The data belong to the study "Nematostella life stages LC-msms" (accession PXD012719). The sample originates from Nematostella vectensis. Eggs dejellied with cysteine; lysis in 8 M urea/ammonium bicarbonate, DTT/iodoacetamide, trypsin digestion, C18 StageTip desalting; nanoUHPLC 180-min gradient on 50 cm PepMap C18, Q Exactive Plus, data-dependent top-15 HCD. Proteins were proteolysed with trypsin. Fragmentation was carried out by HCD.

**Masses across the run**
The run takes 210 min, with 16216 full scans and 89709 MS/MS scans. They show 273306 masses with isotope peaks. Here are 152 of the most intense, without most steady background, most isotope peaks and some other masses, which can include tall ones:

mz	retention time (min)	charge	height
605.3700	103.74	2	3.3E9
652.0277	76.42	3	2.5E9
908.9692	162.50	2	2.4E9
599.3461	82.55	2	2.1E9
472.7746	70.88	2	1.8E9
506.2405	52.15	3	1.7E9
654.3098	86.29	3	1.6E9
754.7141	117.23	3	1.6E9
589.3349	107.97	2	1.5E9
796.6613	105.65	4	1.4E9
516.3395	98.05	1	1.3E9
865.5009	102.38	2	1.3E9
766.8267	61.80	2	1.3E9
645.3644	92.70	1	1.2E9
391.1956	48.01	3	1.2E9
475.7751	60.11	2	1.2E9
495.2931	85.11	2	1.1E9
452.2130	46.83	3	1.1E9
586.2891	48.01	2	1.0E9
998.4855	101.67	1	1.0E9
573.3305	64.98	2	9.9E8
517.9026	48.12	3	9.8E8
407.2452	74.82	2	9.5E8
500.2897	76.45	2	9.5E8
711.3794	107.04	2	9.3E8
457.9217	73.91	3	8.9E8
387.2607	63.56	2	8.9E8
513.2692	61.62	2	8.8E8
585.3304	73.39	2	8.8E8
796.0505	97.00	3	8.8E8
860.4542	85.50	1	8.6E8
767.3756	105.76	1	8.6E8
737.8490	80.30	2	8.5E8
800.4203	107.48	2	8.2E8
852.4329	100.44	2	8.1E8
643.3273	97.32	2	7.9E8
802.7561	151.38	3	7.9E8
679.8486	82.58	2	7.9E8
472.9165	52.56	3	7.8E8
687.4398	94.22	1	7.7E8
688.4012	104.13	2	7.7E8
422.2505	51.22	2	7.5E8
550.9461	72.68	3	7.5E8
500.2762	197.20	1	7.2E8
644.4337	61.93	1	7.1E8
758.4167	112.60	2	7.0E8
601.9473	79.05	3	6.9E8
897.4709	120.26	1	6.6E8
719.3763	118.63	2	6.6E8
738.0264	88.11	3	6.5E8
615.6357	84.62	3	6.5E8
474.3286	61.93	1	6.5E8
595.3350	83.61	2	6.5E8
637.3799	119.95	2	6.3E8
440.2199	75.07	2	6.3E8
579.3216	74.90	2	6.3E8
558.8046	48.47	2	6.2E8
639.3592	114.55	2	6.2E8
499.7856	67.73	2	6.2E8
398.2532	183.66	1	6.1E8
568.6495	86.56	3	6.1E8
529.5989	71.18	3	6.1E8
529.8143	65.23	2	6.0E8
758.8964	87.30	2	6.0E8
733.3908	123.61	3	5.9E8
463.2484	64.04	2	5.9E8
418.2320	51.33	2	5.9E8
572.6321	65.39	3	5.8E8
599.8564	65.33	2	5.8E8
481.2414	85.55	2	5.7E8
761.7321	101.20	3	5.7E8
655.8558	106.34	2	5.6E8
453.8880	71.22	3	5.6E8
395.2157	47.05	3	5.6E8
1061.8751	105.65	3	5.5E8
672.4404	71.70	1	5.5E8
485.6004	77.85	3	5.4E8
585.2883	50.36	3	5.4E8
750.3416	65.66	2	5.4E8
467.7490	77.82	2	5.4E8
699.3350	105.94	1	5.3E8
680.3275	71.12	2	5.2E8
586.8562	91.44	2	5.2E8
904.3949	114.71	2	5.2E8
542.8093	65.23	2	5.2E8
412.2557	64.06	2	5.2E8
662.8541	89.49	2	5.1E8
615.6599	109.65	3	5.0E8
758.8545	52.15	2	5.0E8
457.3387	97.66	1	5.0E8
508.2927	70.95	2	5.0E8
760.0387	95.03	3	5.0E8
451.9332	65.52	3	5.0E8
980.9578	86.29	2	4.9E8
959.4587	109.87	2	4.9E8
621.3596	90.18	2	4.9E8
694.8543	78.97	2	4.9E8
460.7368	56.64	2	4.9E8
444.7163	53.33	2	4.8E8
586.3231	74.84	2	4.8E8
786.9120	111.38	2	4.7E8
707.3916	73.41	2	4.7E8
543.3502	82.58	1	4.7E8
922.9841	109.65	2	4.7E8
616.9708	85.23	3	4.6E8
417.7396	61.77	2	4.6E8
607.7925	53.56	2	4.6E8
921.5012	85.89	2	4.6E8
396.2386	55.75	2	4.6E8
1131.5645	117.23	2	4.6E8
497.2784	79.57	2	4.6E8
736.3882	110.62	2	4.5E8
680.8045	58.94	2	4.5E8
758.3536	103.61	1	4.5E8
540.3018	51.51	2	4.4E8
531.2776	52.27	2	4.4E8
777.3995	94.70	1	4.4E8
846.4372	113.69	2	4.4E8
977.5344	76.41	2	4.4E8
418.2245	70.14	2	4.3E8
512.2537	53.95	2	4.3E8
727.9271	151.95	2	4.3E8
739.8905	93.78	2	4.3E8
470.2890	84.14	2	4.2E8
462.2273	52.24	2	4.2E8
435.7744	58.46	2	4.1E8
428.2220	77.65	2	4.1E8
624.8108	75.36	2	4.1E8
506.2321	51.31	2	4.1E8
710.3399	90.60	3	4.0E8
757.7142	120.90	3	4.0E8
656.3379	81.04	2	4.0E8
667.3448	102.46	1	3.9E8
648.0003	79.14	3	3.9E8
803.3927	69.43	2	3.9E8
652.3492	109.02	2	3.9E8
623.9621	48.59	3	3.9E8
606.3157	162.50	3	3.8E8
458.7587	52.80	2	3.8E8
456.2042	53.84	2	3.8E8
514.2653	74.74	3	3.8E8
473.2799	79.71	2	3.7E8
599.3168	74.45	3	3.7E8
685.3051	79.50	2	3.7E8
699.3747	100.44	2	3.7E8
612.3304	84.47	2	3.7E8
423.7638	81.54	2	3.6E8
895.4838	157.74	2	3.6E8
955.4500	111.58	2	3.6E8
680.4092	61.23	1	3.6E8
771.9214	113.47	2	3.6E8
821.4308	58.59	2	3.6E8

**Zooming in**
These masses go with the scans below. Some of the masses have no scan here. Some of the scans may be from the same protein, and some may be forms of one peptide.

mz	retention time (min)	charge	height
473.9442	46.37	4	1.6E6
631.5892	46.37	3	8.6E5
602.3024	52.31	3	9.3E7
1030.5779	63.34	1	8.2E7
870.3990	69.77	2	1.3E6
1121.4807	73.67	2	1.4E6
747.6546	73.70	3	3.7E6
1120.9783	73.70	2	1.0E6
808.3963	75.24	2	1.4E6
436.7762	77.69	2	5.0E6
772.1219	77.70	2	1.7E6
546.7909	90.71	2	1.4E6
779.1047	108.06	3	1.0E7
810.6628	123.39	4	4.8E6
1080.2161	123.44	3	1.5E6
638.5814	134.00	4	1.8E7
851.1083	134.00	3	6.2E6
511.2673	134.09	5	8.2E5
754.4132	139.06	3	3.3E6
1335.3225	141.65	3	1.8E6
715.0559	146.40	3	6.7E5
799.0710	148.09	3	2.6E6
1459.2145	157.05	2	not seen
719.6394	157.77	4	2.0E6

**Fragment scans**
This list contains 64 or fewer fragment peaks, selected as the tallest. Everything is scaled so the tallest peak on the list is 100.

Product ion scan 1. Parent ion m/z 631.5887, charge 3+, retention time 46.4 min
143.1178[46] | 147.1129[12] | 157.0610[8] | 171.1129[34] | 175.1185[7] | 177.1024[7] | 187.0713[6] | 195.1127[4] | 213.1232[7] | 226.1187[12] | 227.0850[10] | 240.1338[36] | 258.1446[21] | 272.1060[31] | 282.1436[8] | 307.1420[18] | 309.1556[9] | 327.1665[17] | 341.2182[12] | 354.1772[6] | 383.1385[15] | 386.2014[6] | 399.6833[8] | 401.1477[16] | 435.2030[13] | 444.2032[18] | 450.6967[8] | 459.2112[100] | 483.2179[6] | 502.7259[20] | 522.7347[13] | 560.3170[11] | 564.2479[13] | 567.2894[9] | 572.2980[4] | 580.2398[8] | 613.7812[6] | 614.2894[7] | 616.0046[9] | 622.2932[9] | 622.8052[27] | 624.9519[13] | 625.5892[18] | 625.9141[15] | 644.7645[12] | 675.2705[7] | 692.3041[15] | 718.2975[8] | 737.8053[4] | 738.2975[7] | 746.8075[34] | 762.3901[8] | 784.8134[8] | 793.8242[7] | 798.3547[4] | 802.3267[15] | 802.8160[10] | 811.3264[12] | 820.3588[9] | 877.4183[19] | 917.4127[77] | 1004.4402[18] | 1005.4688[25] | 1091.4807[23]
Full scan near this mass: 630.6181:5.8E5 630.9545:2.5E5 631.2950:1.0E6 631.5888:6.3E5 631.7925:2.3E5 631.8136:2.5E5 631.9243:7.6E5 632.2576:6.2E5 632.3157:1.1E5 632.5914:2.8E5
Peak identities: [(746.81, "y12^2"), (272.11, "b2"), (307.14, "y2"), (625.59, "parent-H2O^3"), (444.20, "y3"), (401.15, "b3"), (802.33, "y13-H2O^2"), (625.91, "parent-NH3^3"), (383.14, "b3-H2O"), (522.73, "y8^2"), (811.33, "y13^2"), (644.76, "y10^2"), (147.11, "y1"), (802.82, "y13-NH3^2"), (399.68, "y6-NH3^2"), (718.30, "y11^2"), (580.24, "y9^2"), (784.81, "b13-H2O^2"), (738.30, "y12-NH3^2"), (737.81, "y12-H2O^2"), (798.35, "y6-NH3"), (572.30, "y4")]
Top hit: C(+39.99)KEGFEDNDQDKHC(+57.02)K
How sure: 75%
From: EGF-like domain-containing protein (NEMVEDRAFT_v1g80370, A7RGE4), if the peptide is right

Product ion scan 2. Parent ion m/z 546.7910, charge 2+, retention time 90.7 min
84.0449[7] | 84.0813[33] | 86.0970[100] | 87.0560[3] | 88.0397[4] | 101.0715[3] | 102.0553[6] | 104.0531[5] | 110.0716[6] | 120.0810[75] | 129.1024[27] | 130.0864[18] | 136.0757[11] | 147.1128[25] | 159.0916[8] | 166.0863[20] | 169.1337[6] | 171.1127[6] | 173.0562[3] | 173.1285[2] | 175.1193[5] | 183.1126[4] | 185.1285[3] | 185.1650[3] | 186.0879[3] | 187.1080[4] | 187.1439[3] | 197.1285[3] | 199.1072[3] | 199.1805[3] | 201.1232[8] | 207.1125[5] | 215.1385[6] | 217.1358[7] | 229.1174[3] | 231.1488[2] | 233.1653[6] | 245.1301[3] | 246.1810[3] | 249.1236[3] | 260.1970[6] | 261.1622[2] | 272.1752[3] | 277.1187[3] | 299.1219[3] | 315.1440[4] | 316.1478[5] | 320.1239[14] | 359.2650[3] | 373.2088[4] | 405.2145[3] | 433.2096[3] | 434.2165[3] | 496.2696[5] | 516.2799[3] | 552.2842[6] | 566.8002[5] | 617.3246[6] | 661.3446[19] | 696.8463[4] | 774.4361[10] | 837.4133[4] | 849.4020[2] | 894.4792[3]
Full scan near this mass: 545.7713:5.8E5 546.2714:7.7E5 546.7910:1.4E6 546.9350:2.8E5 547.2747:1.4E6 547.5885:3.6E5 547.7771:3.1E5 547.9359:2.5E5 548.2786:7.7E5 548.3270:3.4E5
Peak identities: [(86.10, "imm. L/I"), (120.08, "imm. F"), (84.08, "imm. K-NH3"), (129.10, "y1-H2O"), (147.11, "y1"), (130.09, "y1-NH3"), (201.12, "int(LD-CO)"), (217.14, "int(PF-CO)"), (233.17, "int(FL-CO)"), (260.20, "y2"), (171.11, "a2"), (496.27, "y8^2"), (88.04, "imm. D"), (894.48, "y7"), (245.13, "int(PF)"), (359.27, "y3"), (229.12, "int(LD)"), (199.11, "b2"), (261.16, "int(FL)")]
Top hit: TPFLDC(+57.02)VIK
How sure: 99%
From: MMS19 nucleotide excision repair protein (NEMVEDRAFT_v1g212030, A7SGP8)
Probably co-isolated: DGFILNMQR (2+, m/z 547.28): b2 173.06, y1 175.12, b3 320.12, b4 433.21, y3 434.22, y5 661.34

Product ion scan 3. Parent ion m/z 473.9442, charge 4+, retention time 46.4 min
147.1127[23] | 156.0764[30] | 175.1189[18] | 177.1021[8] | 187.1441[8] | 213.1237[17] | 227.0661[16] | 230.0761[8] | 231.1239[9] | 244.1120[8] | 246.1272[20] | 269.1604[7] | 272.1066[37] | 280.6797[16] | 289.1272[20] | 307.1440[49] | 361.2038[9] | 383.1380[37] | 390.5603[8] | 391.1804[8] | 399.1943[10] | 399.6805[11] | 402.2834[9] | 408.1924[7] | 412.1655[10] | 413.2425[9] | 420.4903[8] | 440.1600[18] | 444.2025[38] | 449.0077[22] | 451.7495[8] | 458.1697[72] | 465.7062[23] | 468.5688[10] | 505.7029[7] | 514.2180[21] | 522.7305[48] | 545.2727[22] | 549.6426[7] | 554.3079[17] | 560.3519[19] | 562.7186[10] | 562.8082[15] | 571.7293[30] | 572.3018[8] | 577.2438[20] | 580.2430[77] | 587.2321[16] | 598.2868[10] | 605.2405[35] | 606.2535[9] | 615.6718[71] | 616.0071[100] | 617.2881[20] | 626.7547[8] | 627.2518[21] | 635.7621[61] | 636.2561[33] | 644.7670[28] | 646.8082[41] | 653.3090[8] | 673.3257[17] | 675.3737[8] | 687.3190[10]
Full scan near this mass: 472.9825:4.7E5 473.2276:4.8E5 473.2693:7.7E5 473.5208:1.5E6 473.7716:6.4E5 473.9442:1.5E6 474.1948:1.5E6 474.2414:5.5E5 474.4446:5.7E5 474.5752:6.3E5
Peak identities: [(580.24, "y9^2"), (458.17, "b4"), (635.76, "y10-H2O^2"), (307.14, "y2"), (522.73, "y8^2"), (444.20, "y3"), (272.11, "b2"), (383.14, "b3-H2O"), (605.24, "b5"), (636.26, "y10-NH3^2"), (571.73, "y9-NH3^2"), (644.77, "y10^2"), (465.71, "y7^2"), (147.11, "y1"), (514.22, "y8-NH3^2"), (577.24, "a5"), (440.16, "b4-H2O"), (587.23, "b5-H2O"), (399.68, "y6-NH3^2"), (399.19, "y6-H2O^2"), (687.32, "y5"), (572.30, "y4"), (230.08, "int(DN)"), (244.11, "a2"), (408.19, "y6^2")]
Top hit: C(+39.99)KEGFEDNDQDKHC(+57.02)K
How sure: 75%
From: EGF-like domain-containing protein (NEMVEDRAFT_v1g80370, A7RGE4), if the peptide is right

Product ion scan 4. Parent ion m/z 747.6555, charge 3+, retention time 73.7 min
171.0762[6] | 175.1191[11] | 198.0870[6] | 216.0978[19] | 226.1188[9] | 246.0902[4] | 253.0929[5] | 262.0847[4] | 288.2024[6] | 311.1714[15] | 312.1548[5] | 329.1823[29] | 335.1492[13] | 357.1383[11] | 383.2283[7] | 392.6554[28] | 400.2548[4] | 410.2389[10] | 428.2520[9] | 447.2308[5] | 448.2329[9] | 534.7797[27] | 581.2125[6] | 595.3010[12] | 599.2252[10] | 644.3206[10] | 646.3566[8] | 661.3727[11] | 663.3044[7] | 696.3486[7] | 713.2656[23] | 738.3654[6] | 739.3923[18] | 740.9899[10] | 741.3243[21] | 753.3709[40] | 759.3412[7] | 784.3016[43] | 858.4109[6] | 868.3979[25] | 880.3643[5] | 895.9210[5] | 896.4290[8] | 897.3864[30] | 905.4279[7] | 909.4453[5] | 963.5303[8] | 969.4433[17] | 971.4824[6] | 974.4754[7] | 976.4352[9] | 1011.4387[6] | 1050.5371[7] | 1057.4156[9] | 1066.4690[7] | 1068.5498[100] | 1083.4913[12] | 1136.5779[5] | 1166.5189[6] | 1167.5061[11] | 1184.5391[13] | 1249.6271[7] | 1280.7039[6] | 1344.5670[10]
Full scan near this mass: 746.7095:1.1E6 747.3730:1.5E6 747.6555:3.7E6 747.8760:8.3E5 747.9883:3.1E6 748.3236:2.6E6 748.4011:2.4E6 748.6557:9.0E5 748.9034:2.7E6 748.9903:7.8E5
Peak identities: [(784.30, "b7"), (753.37, "y6"), (897.39, "b8"), (392.66, "b7^2"), (868.40, "y7"), (713.27, "b6"), (969.44, "y8"), (335.15, "y2"), (1184.54, "y10"), (595.30, "y4"), (1083.49, "y9"), (357.14, "b6^2"), (1167.51, "y10-NH3"), (175.12, "y1"), (599.23, "b5"), (1344.57, "y11"), (448.23, "y3"), (1057.42, "b9"), (1066.47, "y9-NH3"), (696.35, "y5"), (1166.52, "y10-H2O"), (581.21, "b5-H2O"), (880.36, "b8-NH3"), (253.09, "b2"), (262.08, "int(C(+57.02)T)")]
Top hit: HDC(+57.02)SVNALC(+57.02)TNTDGTFIC(+57.02)R
How sure: 99%
From: EGF-like domain-containing protein (NEMVEDRAFT_v1g80370, A7RGE4)
Probably co-isolated: QSLVPLVDHVTC(+57.02)K (2+, m/z 748.40): b2 216.10, b3 329.18, b4 428.25, y5 644.32, y6 759.34, y7 858.41, y9 1068.55, y11 1280.70

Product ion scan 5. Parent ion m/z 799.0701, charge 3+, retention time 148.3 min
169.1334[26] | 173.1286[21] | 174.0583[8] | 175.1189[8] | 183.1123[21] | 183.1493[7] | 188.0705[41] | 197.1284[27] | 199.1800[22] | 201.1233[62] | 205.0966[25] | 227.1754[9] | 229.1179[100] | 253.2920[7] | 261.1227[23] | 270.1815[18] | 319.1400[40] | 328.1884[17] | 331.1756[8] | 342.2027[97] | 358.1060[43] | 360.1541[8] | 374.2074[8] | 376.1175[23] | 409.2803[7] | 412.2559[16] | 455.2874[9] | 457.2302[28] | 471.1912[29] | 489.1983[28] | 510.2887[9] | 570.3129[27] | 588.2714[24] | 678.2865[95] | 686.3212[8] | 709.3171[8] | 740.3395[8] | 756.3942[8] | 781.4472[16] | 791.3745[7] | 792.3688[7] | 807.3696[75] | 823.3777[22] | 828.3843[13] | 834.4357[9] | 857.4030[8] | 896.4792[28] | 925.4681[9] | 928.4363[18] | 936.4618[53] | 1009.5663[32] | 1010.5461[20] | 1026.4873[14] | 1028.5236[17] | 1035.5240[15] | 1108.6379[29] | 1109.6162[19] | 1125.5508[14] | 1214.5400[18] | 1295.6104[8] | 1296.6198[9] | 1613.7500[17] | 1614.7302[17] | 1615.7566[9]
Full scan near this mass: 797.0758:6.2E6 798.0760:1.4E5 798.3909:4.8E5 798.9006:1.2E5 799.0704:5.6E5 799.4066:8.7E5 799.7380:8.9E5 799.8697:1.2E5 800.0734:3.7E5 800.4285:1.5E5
Peak identities: [(229.12, "b2"), (342.20, "b3"), (678.29, "y5"), (807.37, "y13^2"), (201.12, "a2"), (319.14, "y2"), (457.23, "int(DLLD)"), (570.31, "b5"), (928.44, "y7"), (328.19, "int(DLV)"), (1613.75, "y13"), (455.29, "b4"), (686.32, "int(PVTEQM)"), (709.32, "y11^2"), (360.15, "int(PFD)"), (409.28, "int(LVPV)"), (791.37, "y6")]
Top hit: IDLLDLVPVTEQMHIPFDYH
How sure: 99%
From: K Homology domain-containing protein (NEMVEDRAFT_v1g211503, A7SFJ6)

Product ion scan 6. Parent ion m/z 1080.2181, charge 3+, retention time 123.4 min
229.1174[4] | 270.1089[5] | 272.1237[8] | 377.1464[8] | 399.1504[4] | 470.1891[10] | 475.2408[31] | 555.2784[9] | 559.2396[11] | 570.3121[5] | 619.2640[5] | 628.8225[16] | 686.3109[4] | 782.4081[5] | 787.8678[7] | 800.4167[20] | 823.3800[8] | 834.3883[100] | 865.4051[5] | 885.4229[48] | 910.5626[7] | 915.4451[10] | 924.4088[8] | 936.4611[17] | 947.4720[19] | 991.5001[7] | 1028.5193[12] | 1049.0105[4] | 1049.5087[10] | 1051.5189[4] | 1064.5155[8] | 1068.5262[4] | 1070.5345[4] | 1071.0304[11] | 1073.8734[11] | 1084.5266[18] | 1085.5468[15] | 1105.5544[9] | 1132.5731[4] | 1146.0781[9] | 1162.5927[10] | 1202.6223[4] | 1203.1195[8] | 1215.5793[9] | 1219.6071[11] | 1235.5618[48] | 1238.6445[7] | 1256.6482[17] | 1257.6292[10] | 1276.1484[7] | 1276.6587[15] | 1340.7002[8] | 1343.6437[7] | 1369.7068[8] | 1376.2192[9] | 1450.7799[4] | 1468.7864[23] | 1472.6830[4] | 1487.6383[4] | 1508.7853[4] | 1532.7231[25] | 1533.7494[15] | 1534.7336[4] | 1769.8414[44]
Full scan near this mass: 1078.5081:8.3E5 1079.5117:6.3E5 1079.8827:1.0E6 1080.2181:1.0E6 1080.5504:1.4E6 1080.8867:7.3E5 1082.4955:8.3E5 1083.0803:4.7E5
Peak identities: [(834.39, "y6"), (885.42, "y14^2"), (1769.84, "y14"), (475.24, "y3"), (1468.79, "b14"), (800.42, "b8"), (947.47, "y7"), (1084.53, "y8"), (1256.65, "b12"), (628.82, "b12^2"), (1276.66, "y21^2 isotope"), (1028.52, "b10"), (559.24, "b6"), (1219.61, "y20^2"), (1073.87, "parent-H2O^3"), (470.19, "b5-H2O"), (915.45, "b9"), (1049.51, "y17^2 isotope"), (555.28, "int(PVTEQ)"), (1146.08, "b21^2"), (1215.58, "y9"), (1105.55, "y18^2"), (272.12, "int(AEA)"), (1203.12, "b22^2 isotope"), (1369.71, "b13"), (991.50, "y16^2"), (1238.64, "b12-H2O"), (1343.64, "y10"), (1276.15, "y21^2"), (270.11, "b3-H2O"), (782.41, "b8-H2O"), (1049.01, "y17^2"), (229.12, "int(ID)"), (1202.62, "b22^2"), (1472.68, "y11"), (399.15, "b4-H2O"), (1450.78, "b14-H2O")]
Top hit: ESAEAAKIDLLDLVPVTEQMHIPFDYHR with an M+1 precursor
How sure: 99%
From: K Homology domain-containing protein (NEMVEDRAFT_v1g211503, A7SFJ6)

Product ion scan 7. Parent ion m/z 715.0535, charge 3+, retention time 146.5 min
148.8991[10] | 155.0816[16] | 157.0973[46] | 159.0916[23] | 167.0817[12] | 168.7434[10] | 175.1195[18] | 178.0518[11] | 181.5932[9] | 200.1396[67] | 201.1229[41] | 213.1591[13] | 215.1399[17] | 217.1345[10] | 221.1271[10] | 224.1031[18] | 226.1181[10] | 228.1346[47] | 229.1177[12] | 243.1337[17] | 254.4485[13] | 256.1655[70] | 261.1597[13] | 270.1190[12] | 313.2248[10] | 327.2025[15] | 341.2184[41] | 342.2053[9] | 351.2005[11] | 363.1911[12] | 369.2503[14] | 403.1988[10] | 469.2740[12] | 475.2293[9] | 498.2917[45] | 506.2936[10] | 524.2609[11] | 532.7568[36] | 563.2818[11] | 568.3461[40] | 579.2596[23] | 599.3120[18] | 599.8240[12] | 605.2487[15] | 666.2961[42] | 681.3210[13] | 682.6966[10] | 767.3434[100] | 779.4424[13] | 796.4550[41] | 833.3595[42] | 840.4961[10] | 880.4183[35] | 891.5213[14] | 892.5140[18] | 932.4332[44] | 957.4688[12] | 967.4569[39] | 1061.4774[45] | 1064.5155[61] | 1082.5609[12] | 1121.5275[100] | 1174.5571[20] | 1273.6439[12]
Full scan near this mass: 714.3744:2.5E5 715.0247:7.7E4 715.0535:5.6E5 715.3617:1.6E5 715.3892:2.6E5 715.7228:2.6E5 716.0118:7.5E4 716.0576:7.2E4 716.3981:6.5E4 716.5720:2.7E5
Peak identities: [(767.34, "y7"), (1121.53, "y11"), (200.14, "a2"), (1064.52, "y10"), (228.13, "b2"), (666.30, "y6"), (341.22, "b3"), (796.46, "b7"), (201.12, "int(SL)"), (568.35, "b5"), (967.46, "y9"), (532.76, "y10^2"), (880.42, "y8"), (579.26, "y5"), (892.51, "b8-NH3"), (243.13, "int(EL)"), (215.14, "int(LT)"), (155.08, "int(GP)"), (327.20, "int(QVV)"), (891.52, "b8-H2O"), (779.44, "b7-NH3"), (469.27, "b4"), (363.19, "y3"), (229.12, "int(VE)"), (313.22, "a3"), (342.21, "int(VEL)"), (475.23, "y9-H2O^2")]
Top hit: NLLQVVELLGPSLTSTDTDK
How sure: 99%
From: MMS19 nucleotide excision repair protein (NEMVEDRAFT_v1g212030, A7SGP8)

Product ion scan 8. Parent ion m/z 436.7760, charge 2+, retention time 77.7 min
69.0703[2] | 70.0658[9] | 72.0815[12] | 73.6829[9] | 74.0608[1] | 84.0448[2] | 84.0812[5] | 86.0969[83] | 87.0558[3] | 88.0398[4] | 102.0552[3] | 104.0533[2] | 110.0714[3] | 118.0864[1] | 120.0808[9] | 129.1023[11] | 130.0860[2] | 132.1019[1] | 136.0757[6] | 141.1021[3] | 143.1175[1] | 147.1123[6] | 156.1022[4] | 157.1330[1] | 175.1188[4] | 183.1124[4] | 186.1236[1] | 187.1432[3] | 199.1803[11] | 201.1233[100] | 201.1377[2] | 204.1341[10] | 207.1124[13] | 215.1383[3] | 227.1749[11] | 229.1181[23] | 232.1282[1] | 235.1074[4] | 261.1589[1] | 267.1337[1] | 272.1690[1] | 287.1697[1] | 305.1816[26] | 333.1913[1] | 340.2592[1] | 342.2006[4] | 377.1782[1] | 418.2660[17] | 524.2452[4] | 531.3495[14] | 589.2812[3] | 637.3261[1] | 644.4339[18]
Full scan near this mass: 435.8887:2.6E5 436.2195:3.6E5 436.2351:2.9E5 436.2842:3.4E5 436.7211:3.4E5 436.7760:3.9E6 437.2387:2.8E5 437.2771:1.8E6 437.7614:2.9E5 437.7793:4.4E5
Peak identities: [(201.12, "a2"), (86.10, "imm. L/I"), (305.18, "y3"), (229.12, "b2"), (644.43, "y6"), (418.27, "y4"), (531.35, "y5"), (129.10, "y1-H2O"), (227.17, "int(II)"), (199.18, "int(II-CO)"), (204.13, "y2"), (147.11, "y1"), (84.08, "imm. K-NH3"), (342.20, "b3"), (88.04, "a1"), (187.14, "int(IT-CO)"), (215.14, "int(IT)"), (130.09, "y1-NH3"), (340.26, "int(III)"), (186.12, "y2-H2O"), (287.17, "y3-H2O"), (74.06, "imm. T")]
Top hit: DIIIITGK
How sure: 99%
From: K Homology domain-containing protein (NEMVEDRAFT_v1g211503, A7SFJ6)

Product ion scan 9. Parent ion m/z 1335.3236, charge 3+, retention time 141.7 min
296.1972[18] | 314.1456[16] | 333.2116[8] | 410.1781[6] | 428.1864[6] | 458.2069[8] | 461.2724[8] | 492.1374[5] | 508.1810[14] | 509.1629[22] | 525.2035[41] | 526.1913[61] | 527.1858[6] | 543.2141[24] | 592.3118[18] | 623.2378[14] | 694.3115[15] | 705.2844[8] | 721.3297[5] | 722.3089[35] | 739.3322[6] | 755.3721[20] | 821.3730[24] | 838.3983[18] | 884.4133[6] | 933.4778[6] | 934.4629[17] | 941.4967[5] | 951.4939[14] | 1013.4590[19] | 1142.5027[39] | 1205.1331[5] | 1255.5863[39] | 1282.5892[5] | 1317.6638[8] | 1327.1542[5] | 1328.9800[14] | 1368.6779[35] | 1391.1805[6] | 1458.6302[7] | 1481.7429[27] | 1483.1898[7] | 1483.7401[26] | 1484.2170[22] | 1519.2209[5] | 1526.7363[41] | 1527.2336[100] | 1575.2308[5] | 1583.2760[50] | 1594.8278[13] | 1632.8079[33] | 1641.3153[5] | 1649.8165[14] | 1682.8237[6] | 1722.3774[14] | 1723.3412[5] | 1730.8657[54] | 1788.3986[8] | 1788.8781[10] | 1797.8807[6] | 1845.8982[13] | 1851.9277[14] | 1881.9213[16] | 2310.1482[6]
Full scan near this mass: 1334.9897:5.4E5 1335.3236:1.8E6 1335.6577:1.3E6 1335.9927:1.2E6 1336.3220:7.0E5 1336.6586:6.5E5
Peak identities: [(1527.23, "y26^2 isotope"), (526.19, "b5-NH3"), (1730.87, "y30^2"), (1583.28, "y27^2"), (525.20, "b5-H2O"), (1526.74, "y26^2"), (1142.50, "y9"), (1255.59, "y10"), (1368.68, "y11"), (722.31, "b7-NH3"), (1632.81, "y28^2"), (1481.74, "y12"), (821.37, "b8-NH3"), (543.21, "b5"), (755.37, "y6"), (1013.46, "y8"), (296.20, "int(PVV)"), (838.40, "b8"), (592.31, "y5"), (934.46, "b9-NH3"), (314.15, "b3"), (951.49, "b9"), (1328.98, "parent-H2O^3"), (623.24, "b6-NH3"), (1851.93, "y15"), (1722.38, "y30-NH3^2"), (1594.83, "y13"), (461.27, "y4"), (333.21, "y3"), (1788.40, "y31^2"), (739.33, "b7"), (410.18, "b4-H2O"), (428.19, "b4"), (884.41, "y7"), (933.48, "b9-H2O"), (721.33, "b7-H2O")]
Top hit: QNANDPVVISGQEQDVEEAKEQLLLLEEEYMQSVK with an M+1 precursor
How sure: 99%
From: K Homology domain-containing protein (NEMVEDRAFT_v1g211503, A7SFJ6)

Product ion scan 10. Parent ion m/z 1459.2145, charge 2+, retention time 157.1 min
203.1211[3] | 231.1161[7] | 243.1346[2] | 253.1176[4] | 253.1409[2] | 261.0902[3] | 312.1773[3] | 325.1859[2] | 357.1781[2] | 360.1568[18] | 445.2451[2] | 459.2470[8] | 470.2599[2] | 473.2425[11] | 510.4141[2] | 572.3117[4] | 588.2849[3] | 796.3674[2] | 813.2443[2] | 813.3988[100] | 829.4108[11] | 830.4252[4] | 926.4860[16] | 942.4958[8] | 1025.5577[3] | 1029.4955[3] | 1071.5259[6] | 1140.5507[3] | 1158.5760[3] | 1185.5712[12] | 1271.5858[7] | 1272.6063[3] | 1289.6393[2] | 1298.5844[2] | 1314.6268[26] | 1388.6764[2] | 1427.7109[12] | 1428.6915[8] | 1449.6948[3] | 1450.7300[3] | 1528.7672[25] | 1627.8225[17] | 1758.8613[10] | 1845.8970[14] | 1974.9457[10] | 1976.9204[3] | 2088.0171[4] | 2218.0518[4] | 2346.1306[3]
Peak identities: [(813.40, "y6"), (1314.63, "y10"), (1528.77, "y12"), (360.16, "b3"), (1627.82, "y13"), (926.49, "y7"), (1845.90, "y15"), (1427.71, "y11"), (1185.57, "y9"), (829.41, "b7"), (473.24, "b4"), (1758.86, "y14"), (1974.95, "y16"), (459.25, "y3"), (942.50, "b8"), (231.12, "b2"), (1271.59, "b11-H2O"), (1071.53, "b9"), (2088.02, "y17"), (572.31, "b5"), (1140.55, "b10-H2O"), (588.28, "y4"), (312.18, "y2"), (1025.56, "y8"), (1158.58, "b10"), (1449.69, "parent-H2O^2"), (261.09, "int(ME)"), (203.12, "a2"), (445.25, "a4"), (1388.68, "b12"), (470.26, "int(EIVQ)"), (796.37, "y6-NH3"), (357.18, "int(VQE)"), (243.13, "int(EI)")]
Top hit: VMEIVQELESMVTIEC(+57.02)VIPQEFHR with an M+1 precursor
How sure: 99%
From: K Homology domain-containing protein (NEMVEDRAFT_v1g211503, A7SFJ6)

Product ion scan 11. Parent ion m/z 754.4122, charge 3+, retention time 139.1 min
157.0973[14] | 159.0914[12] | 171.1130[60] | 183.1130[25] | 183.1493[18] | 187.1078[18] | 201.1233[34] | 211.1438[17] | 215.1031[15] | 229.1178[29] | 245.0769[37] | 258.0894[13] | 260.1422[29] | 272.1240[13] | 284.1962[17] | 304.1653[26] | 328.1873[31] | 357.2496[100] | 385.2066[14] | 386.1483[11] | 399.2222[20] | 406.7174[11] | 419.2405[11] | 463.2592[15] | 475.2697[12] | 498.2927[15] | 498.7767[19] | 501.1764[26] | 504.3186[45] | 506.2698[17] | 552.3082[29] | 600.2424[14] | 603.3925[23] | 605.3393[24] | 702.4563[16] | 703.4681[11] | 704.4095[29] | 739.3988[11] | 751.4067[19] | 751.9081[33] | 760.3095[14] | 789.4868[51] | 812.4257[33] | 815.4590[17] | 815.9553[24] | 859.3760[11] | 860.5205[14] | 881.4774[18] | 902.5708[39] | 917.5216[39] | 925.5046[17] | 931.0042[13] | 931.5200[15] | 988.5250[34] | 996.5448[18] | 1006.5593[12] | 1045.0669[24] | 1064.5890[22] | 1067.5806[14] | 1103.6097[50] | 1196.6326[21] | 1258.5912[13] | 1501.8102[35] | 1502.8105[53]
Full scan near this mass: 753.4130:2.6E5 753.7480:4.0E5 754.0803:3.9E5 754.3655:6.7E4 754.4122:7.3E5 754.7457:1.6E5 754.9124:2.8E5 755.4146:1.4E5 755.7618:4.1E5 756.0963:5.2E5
Peak identities: [(917.52, "y9"), (812.43, "b7"), (704.41, "y6"), (605.34, "y5"), (1064.59, "y10"), (1196.63, "b11"), (498.78, "b9^2"), (996.54, "b9"), (925.50, "b8"), (506.27, "y4"), (463.26, "b8^2"), (1067.58, "b10"), (419.24, "y3"), (406.72, "b7^2")]
Top hit: RGEVLQEIAAEFGGVVVSFPR with an M+1 precursor
How sure: 99%
From: K Homology domain-containing protein (NEMVEDRAFT_v1g211503, A7SFJ6)

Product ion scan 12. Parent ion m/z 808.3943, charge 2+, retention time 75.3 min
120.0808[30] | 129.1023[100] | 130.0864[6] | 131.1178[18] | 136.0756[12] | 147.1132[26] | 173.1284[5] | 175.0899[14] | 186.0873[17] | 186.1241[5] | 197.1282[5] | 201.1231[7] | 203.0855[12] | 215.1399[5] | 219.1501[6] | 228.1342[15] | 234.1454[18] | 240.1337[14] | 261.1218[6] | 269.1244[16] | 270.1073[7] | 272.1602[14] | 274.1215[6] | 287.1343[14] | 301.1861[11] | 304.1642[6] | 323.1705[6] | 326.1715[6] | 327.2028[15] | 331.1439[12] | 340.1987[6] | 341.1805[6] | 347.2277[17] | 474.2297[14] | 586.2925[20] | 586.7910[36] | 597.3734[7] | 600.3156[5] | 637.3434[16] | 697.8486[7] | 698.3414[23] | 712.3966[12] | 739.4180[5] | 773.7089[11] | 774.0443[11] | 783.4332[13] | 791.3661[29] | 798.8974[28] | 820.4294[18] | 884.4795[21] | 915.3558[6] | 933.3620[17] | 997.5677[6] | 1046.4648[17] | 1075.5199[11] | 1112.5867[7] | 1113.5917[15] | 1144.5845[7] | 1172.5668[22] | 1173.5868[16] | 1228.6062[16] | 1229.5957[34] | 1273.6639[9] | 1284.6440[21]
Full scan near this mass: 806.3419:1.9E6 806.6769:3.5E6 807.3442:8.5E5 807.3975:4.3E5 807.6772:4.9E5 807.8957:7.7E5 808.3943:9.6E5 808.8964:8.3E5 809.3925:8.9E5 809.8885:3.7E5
Peak identities: [(129.10, "y1-H2O"), (798.90, "parent-H2O^2"), (147.11, "y1"), (698.34, "y13-NH3^2"), (1284.64, "y12"), (884.48, "y8"), (347.23, "y3"), (1113.59, "y10 isotope"), (175.09, "a2"), (783.43, "y7"), (203.09, "b2"), (331.14, "b3"), (712.40, "y6"), (597.37, "y5"), (1112.59, "y10"), (697.85, "y13-H2O^2"), (997.57, "y9"), (130.09, "y1-NH3")]
Top hit: MAQGDDLTADLHSLK with an M+1 precursor
How sure: 99%
From: MMS19 nucleotide excision repair protein (NEMVEDRAFT_v1g212030, A7SGP8)

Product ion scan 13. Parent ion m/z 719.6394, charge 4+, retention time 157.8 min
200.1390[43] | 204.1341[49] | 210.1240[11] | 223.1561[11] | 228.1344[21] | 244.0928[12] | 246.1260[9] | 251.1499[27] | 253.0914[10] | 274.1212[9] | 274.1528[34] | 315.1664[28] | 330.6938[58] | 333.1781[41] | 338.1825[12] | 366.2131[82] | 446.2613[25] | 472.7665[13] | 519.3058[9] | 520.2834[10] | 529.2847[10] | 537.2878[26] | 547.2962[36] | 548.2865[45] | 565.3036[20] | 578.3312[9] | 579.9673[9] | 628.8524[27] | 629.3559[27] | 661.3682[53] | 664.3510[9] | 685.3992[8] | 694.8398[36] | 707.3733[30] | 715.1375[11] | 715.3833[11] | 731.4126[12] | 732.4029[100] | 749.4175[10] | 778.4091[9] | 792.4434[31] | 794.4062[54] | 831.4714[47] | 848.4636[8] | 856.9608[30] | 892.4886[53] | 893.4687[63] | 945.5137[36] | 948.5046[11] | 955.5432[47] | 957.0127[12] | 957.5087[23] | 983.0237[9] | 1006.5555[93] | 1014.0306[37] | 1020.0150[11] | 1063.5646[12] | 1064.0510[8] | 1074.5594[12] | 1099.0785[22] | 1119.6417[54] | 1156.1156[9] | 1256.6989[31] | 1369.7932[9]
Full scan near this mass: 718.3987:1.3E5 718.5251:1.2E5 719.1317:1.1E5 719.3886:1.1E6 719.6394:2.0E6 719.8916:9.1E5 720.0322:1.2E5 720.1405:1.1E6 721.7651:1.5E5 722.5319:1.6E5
Peak identities: [(732.40, "b7-NH3"), (1006.56, "y9"), (366.21, "b7-H2O^2"), (893.47, "y8"), (330.69, "b6-H2O^2"), (1119.64, "y10"), (794.41, "y7"), (892.49, "y16^2"), (661.37, "b18^3"), (204.13, "y2"), (831.47, "b8-NH3"), (548.29, "b5-NH3"), (200.14, "a2"), (333.18, "y3"), (1014.03, "y18^2"), (547.30, "b5-H2O"), (694.84, "b13-H2O^2"), (945.51, "b9-NH3"), (274.15, "b5-H2O^2"), (1256.70, "y11"), (792.44, "y14^2"), (707.37, "y6"), (856.96, "y15^2"), (315.17, "y3-H2O"), (629.36, "y11^2 isotope"), (251.15, "int(HL)"), (628.85, "y11^2"), (537.29, "b10-H2O^2"), (446.26, "y4"), (957.51, "y17^2 isotope"), (1099.08, "y20^2"), (228.13, "b2"), (565.30, "b5"), (472.77, "b9-H2O^2"), (957.01, "y17^2"), (1074.56, "b10-NH3"), (731.41, "b7-H2O"), (338.18, "int(ISH)"), (244.09, "int(NE)"), (1063.56, "y19^2"), (715.38, "parent-NH3^4 isotope"), (223.16, "int(HL-CO)"), (210.12, "b2-H2O"), (948.50, "y17-NH3^2"), (715.14, "parent-NH3^4"), (749.42, "b7"), (983.02, "b18-NH3^2"), (1369.79, "y12"), (848.46, "y15-NH3^2"), (685.40, "y12^2")]
Top hit: QVISHLAVNEAEDVLHIIVSNFIEGK with an M+1 precursor
How sure: 99%
From: MMS19 nucleotide excision repair protein (NEMVEDRAFT_v1g212030, A7SGP8)

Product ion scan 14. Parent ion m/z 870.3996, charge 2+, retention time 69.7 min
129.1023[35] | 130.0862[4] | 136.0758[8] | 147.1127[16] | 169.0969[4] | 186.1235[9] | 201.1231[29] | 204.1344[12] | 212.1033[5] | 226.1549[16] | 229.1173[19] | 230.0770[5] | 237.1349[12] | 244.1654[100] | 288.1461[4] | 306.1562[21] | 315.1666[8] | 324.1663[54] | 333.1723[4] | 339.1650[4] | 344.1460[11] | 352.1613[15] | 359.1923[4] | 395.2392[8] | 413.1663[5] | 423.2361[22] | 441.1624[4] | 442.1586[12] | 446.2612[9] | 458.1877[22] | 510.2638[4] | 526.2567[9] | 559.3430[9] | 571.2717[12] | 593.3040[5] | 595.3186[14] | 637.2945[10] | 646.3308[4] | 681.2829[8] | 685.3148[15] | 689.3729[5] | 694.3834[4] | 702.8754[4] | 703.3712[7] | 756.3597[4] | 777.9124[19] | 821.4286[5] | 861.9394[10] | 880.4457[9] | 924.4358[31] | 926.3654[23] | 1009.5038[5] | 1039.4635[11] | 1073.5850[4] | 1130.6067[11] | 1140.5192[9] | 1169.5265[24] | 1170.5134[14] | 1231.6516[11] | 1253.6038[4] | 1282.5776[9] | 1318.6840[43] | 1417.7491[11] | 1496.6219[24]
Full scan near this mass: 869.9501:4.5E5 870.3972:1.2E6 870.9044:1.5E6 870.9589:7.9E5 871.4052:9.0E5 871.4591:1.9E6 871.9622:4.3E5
Peak identities: [(244.17, "y2"), (129.10, "y1-H2O"), (201.12, "a2"), (1169.53, "y10"), (1496.62, "b13"), (458.19, "b4"), (229.12, "b2"), (147.11, "y1"), (226.15, "y2-H2O"), (352.16, "int(HVD)"), (595.32, "y5"), (571.27, "b5"), (344.15, "b3"), (880.45, "y8"), (1009.50, "y9"), (359.19, "y3"), (130.09, "y1-NH3"), (694.38, "y6"), (441.16, "b4-NH3")]
Top hit: DLDNIC(+57.02)EGEVHVDPK
How sure: 99%
From: K Homology domain-containing protein (NEMVEDRAFT_v1g211503, A7SFJ6)

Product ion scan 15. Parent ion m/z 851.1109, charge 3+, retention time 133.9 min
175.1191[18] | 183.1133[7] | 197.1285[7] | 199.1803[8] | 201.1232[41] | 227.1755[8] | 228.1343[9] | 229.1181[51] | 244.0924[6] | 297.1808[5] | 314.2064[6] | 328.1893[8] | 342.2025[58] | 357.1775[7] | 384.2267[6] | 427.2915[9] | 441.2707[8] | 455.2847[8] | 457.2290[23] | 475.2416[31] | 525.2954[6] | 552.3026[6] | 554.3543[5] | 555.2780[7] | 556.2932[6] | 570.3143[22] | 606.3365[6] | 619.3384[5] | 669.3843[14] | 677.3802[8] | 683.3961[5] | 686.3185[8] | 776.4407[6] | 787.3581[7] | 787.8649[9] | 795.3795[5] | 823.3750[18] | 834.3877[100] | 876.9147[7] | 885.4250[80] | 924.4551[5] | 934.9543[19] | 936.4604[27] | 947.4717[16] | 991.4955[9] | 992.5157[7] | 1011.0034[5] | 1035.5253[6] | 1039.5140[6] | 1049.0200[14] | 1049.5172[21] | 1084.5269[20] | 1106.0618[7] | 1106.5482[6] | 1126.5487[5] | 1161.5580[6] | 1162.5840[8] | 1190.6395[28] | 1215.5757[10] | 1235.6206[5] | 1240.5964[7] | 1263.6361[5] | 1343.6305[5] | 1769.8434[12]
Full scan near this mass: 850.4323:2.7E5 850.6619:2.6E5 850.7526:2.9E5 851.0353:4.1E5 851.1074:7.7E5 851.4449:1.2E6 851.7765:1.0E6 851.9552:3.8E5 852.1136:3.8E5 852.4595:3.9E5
Compared with scan 5, the neutral mass is about 156.12 Da heavier. The peaks in common include that scan's b2, b3, b4 and b5. Moved by the same mass, divided by the ion's charge: that scan's y13 to 1769.84 (y14 here), y13^2 to 885.43 (y14^2 here).
Peak identities: [(834.39, "y6"), (885.43, "y14^2"), (342.20, "b3"), (229.12, "b2"), (201.12, "a2"), (475.24, "y3"), (457.23, "y3-H2O"), (570.31, "b5"), (1049.52, "y17^2 isotope"), (1084.53, "y8"), (934.95, "y15^2"), (175.12, "y1"), (947.47, "y7"), (1049.02, "y17^2"), (1769.84, "y14"), (1215.58, "y9"), (991.50, "y16^2"), (787.86, "y12^2 isotope"), (427.29, "a4"), (199.18, "int(LL-CO)"), (455.28, "b4"), (686.32, "int(PVTEQM)"), (227.18, "int(LL)"), (441.27, "int(LDLV)"), (328.19, "int(DLV)"), (555.28, "int(PVTEQ)"), (197.13, "int(VP)"), (787.36, "y12^2"), (876.91, "y14-NH3^2"), (552.30, "b5-H2O"), (314.21, "a3"), (683.40, "b6"), (1343.63, "y10")]
Top hit: IDLLDLVPVTEQMHIPFDYHR
How sure: 90%
From: K Homology domain-containing protein (NEMVEDRAFT_v1g211503, A7SFJ6)

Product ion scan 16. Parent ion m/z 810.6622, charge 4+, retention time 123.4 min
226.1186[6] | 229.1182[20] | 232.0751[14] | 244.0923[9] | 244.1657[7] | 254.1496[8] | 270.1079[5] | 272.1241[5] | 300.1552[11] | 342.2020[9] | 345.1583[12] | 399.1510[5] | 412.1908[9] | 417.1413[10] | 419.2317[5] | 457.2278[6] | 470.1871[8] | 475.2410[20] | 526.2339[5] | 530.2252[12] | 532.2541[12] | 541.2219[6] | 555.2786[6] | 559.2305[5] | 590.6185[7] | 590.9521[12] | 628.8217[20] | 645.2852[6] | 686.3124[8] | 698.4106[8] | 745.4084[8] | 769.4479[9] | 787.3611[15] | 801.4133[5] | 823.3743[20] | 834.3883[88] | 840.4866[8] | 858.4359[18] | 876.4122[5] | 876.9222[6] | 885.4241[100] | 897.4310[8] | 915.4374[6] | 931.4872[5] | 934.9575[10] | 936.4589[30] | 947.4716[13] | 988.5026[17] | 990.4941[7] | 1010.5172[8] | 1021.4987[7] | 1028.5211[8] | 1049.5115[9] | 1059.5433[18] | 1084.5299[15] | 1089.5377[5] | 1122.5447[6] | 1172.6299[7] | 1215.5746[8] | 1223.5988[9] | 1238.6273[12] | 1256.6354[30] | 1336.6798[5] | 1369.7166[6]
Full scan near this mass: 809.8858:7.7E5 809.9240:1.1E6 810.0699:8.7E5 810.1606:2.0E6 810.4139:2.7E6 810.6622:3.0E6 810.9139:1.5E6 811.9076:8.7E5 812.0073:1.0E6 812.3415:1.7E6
Peak identities: [(885.42, "y14^2"), (834.39, "y6"), (1256.64, "b12"), (475.24, "y3"), (628.82, "b12^2"), (229.12, "int(ID)"), (1084.53, "y8"), (787.36, "y12^2"), (947.47, "y7"), (1238.63, "b12-H2O"), (590.95, "y14^3 isotope"), (934.96, "y15^2"), (342.20, "int(IDL)"), (897.43, "b9-H2O"), (1028.52, "b10"), (1215.57, "y9"), (470.19, "b5-H2O"), (1010.52, "b10-H2O"), (686.31, "int(PVTEQM)"), (590.62, "y14^3"), (915.44, "b9"), (541.22, "b6-H2O"), (555.28, "int(PVTEQ)"), (457.23, "y3-H2O"), (1369.72, "b13"), (270.11, "b3-H2O"), (272.12, "int(AEA)"), (399.15, "b4-H2O"), (876.41, "y14-H2O^2"), (559.23, "b6")]
Top hit: ESAEAAKIDLLDLVPVTEQMHIPFDYHR with an M+2 precursor
How sure: 90%
From: K Homology domain-containing protein (NEMVEDRAFT_v1g211503, A7SFJ6)

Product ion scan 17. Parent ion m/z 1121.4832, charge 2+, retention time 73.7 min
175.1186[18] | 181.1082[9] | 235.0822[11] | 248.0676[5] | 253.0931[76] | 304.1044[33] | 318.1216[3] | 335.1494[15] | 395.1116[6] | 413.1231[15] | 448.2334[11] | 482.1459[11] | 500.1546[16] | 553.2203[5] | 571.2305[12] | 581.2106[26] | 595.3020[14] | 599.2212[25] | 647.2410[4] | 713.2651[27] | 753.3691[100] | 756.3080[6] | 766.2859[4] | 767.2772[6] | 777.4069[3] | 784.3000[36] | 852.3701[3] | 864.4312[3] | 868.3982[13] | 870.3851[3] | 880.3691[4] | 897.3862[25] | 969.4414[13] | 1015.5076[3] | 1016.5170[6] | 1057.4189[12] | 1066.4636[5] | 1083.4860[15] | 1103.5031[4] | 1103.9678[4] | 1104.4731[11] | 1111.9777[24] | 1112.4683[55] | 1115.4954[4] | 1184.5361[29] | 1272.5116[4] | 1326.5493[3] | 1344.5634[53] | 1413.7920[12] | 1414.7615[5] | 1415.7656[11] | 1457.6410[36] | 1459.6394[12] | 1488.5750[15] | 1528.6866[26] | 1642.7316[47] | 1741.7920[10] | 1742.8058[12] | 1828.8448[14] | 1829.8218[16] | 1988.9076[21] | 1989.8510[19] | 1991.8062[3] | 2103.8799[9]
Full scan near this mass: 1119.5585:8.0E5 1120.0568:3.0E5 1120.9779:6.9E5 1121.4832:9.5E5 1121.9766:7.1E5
Peak identities: [(753.37, "y6"), (253.09, "b2"), (1112.47, "parent-NH3^2"), (1344.56, "y11"), (1642.73, "y14"), (784.30, "b7"), (1457.64, "y12"), (1184.54, "y10"), (713.27, "b6"), (581.21, "b5-H2O"), (1528.69, "y13"), (599.22, "b5"), (897.39, "b8"), (1111.98, "parent-H2O^2"), (175.12, "y1"), (500.15, "b4"), (335.15, "y2"), (413.12, "b3"), (1083.49, "y9"), (1488.58, "b13"), (1828.84, "y16"), (595.30, "y4"), (868.40, "y7"), (969.44, "y8"), (1742.81, "y15 isotope"), (1057.42, "b9"), (571.23, "b10-NH3^2"), (448.23, "y3"), (235.08, "b2-H2O"), (482.15, "b4-H2O"), (1741.79, "y15"), (2103.88, "y18"), (395.11, "b3-H2O"), (767.28, "b7-NH3"), (756.31, "a7"), (1066.46, "y9-NH3"), (248.07, "int(C(+57.02)S)"), (880.37, "b8-NH3"), (766.29, "b7-H2O"), (1272.51, "b11"), (1326.55, "y11-H2O"), (318.12, "y2-NH3")]
Top hit: HDC(+57.02)SVNALC(+57.02)TNTDGTFIC(+57.02)R with an M+1 precursor
How sure: 99%
From: EGF-like domain-containing protein (NEMVEDRAFT_v1g80370, A7RGE4)

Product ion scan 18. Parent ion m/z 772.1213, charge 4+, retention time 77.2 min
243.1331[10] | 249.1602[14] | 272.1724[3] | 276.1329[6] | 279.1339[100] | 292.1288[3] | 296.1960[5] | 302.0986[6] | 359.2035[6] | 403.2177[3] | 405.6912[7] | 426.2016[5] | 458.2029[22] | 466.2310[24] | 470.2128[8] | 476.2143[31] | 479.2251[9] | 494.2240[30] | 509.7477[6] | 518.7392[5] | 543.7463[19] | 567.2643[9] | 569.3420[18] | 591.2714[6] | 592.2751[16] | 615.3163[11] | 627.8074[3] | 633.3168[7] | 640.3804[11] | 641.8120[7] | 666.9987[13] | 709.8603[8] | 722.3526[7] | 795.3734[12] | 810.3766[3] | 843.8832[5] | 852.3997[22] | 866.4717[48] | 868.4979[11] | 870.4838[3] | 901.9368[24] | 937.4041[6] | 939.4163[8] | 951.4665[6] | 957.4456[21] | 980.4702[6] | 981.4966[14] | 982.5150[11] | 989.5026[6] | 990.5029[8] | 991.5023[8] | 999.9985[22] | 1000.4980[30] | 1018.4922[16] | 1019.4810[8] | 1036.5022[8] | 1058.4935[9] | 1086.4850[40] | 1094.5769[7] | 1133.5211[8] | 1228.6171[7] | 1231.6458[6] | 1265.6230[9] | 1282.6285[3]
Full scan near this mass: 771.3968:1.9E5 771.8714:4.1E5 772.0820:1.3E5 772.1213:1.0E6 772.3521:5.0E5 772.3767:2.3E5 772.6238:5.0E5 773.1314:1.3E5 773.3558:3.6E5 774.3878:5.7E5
Peak identities: [(866.47, "y8"), (1086.49, "b10"), (1000.50, "y19^2 isotope"), (901.94, "y17^2"), (1000.00, "y19^2"), (852.40, "y16^2"), (957.45, "b9"), (543.75, "b10^2"), (569.34, "y5"), (592.28, "b11^2"), (981.50, "y9"), (667.00, "y19^3"), (795.37, "y15^2"), (640.38, "y6"), (479.23, "b9^2"), (1058.49, "a10"), (991.50, "y19-NH3^2"), (939.42, "b9-H2O"), (470.21, "b9-H2O^2"), (1094.58, "y10"), (641.81, "b12^2"), (405.69, "b8-H2O^2"), (1231.65, "y11"), (951.47, "y18^2"), (302.10, "int(DGE)"), (359.20, "y3"), (296.20, "int(PVV)"), (843.88, "y16-NH3^2"), (272.17, "y2"), (810.38, "b8-H2O"), (1282.63, "b12")]
Top hit: FPDRSPAGEEPVVNGDGEHLDPEAPISPR with an M+1 precursor
How sure: 99%
From: K Homology domain-containing protein (NEMVEDRAFT_v1g211503, A7SFJ6)

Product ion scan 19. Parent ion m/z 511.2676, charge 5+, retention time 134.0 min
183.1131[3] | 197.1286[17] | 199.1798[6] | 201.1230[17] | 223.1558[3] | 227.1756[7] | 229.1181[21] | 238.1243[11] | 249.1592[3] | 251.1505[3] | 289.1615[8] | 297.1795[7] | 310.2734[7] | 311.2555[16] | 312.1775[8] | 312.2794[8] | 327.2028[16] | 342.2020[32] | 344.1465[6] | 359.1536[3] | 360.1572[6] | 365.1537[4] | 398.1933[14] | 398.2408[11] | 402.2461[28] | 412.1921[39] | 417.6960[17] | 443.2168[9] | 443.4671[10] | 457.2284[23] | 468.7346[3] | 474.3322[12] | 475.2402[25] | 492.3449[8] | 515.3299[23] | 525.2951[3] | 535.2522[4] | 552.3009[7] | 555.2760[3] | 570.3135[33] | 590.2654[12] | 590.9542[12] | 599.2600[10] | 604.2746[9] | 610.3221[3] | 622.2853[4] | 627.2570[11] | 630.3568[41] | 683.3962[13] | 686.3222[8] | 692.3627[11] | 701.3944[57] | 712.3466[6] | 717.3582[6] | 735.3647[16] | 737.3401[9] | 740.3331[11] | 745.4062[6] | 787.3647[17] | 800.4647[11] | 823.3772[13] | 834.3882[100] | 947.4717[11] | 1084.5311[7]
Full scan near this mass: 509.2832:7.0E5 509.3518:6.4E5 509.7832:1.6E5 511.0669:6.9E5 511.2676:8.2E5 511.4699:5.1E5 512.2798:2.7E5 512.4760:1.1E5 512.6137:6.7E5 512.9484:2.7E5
Peak identities: [(834.39, "y6"), (570.31, "b5"), (342.20, "b3"), (475.24, "y3"), (457.23, "y3-H2O"), (229.12, "b2"), (201.12, "a2"), (417.70, "y6^2"), (787.36, "y12^2"), (683.40, "b6"), (590.27, "y4"), (238.12, "y3^2"), (947.47, "y7"), (737.34, "y5"), (312.18, "y2"), (1084.53, "y8"), (552.30, "b5-H2O"), (360.16, "int(PFD)"), (359.15, "int(TEQ)"), (555.28, "int(PVTEQ)")]
Top hit: IDLLDLVPVTEQMHIPFDYHR with an M+1 precursor
How sure: 99%
From: K Homology domain-containing protein (NEMVEDRAFT_v1g211503, A7SFJ6)

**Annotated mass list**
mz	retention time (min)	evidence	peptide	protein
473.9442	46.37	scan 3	C(+39.99)KEGFEDNDQDKHC(+57.02)K (uncertain)	EGF-like domain-containing protein (A7RGE4), if the peptide is right
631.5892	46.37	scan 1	C(+39.99)KEGFEDNDQDKHC(+57.02)K (uncertain)	EGF-like domain-containing protein (A7RGE4), if the peptide is right
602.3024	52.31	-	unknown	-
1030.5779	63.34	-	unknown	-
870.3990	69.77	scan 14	DLDNIC(+57.02)EGEVHVDPK	K Homology domain-containing protein (A7SFJ6)
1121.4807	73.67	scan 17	HDC(+57.02)SVNALC(+57.02)TNTDGTFIC(+57.02)R with an M+1 precursor	EGF-like domain-containing protein (A7RGE4)
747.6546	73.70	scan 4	HDC(+57.02)SVNALC(+57.02)TNTDGTFIC(+57.02)R	EGF-like domain-containing protein (A7RGE4)
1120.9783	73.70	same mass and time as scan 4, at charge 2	HDC(+57.02)SVNALC(+57.02)TNTDGTFIC(+57.02)R	EGF-like domain-containing protein (A7RGE4)
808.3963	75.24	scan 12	MAQGDDLTADLHSLK with an M+1 precursor	MMS19 nucleotide excision repair protein (A7SGP8)
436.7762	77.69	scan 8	DIIIITGK	K Homology domain-containing protein (A7SFJ6)
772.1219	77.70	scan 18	FPDRSPAGEEPVVNGDGEHLDPEAPISPR with an M+1 precursor	K Homology domain-containing protein (A7SFJ6)
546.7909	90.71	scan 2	TPFLDC(+57.02)VIK	MMS19 nucleotide excision repair protein (A7SGP8)
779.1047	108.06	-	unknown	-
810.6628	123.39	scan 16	ESAEAAKIDLLDLVPVTEQMHIPFDYHR with an M+2 precursor	K Homology domain-containing protein (A7SFJ6)
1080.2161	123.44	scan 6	ESAEAAKIDLLDLVPVTEQMHIPFDYHR with an M+1 precursor	K Homology domain-containing protein (A7SFJ6)
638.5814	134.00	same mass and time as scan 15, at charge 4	IDLLDLVPVTEQMHIPFDYHR	K Homology domain-containing protein (A7SFJ6)
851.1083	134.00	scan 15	IDLLDLVPVTEQMHIPFDYHR	K Homology domain-containing protein (A7SFJ6)
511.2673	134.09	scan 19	IDLLDLVPVTEQMHIPFDYHR with an M+1 precursor	K Homology domain-containing protein (A7SFJ6)
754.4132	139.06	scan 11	RGEVLQEIAAEFGGVVVSFPR with an M+1 precursor	K Homology domain-containing protein (A7SFJ6)
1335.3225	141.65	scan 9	QNANDPVVISGQEQDVEEAKEQLLLLEEEYMQSVK with an M+1 precursor	K Homology domain-containing protein (A7SFJ6)
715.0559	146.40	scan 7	NLLQVVELLGPSLTSTDTDK	MMS19 nucleotide excision repair protein (A7SGP8)
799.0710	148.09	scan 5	IDLLDLVPVTEQMHIPFDYH	K Homology domain-containing protein (A7SFJ6)
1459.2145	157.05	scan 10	VMEIVQELESMVTIEC(+57.02)VIPQEFHR with an M+1 precursor	K Homology domain-containing protein (A7SFJ6)
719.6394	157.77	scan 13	QVISHLAVNEAEDVLHIIVSNFIEGK with an M+1 precursor	MMS19 nucleotide excision repair protein (A7SGP8)

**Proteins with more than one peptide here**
- Scans 2, 7, 12 and 13: 4 peptides of MMS19 nucleotide excision repair protein (NEMVEDRAFT_v1g212030, A7SGP8). These scans cover residues 25-44, 217-225, 537-562 and 641-655 of its 897 residues.
- Scans 5, 6, 8, 9, 10, 11, 14, 15, 16, 18 and 19: 9 peptides of K Homology domain-containing protein (NEMVEDRAFT_v1g211503, A7SFJ6). These scans cover residues 695-709, 718-738, 762-785, 808-836, 839-846, 848-875 and 1056-1090 of its 1175 residues.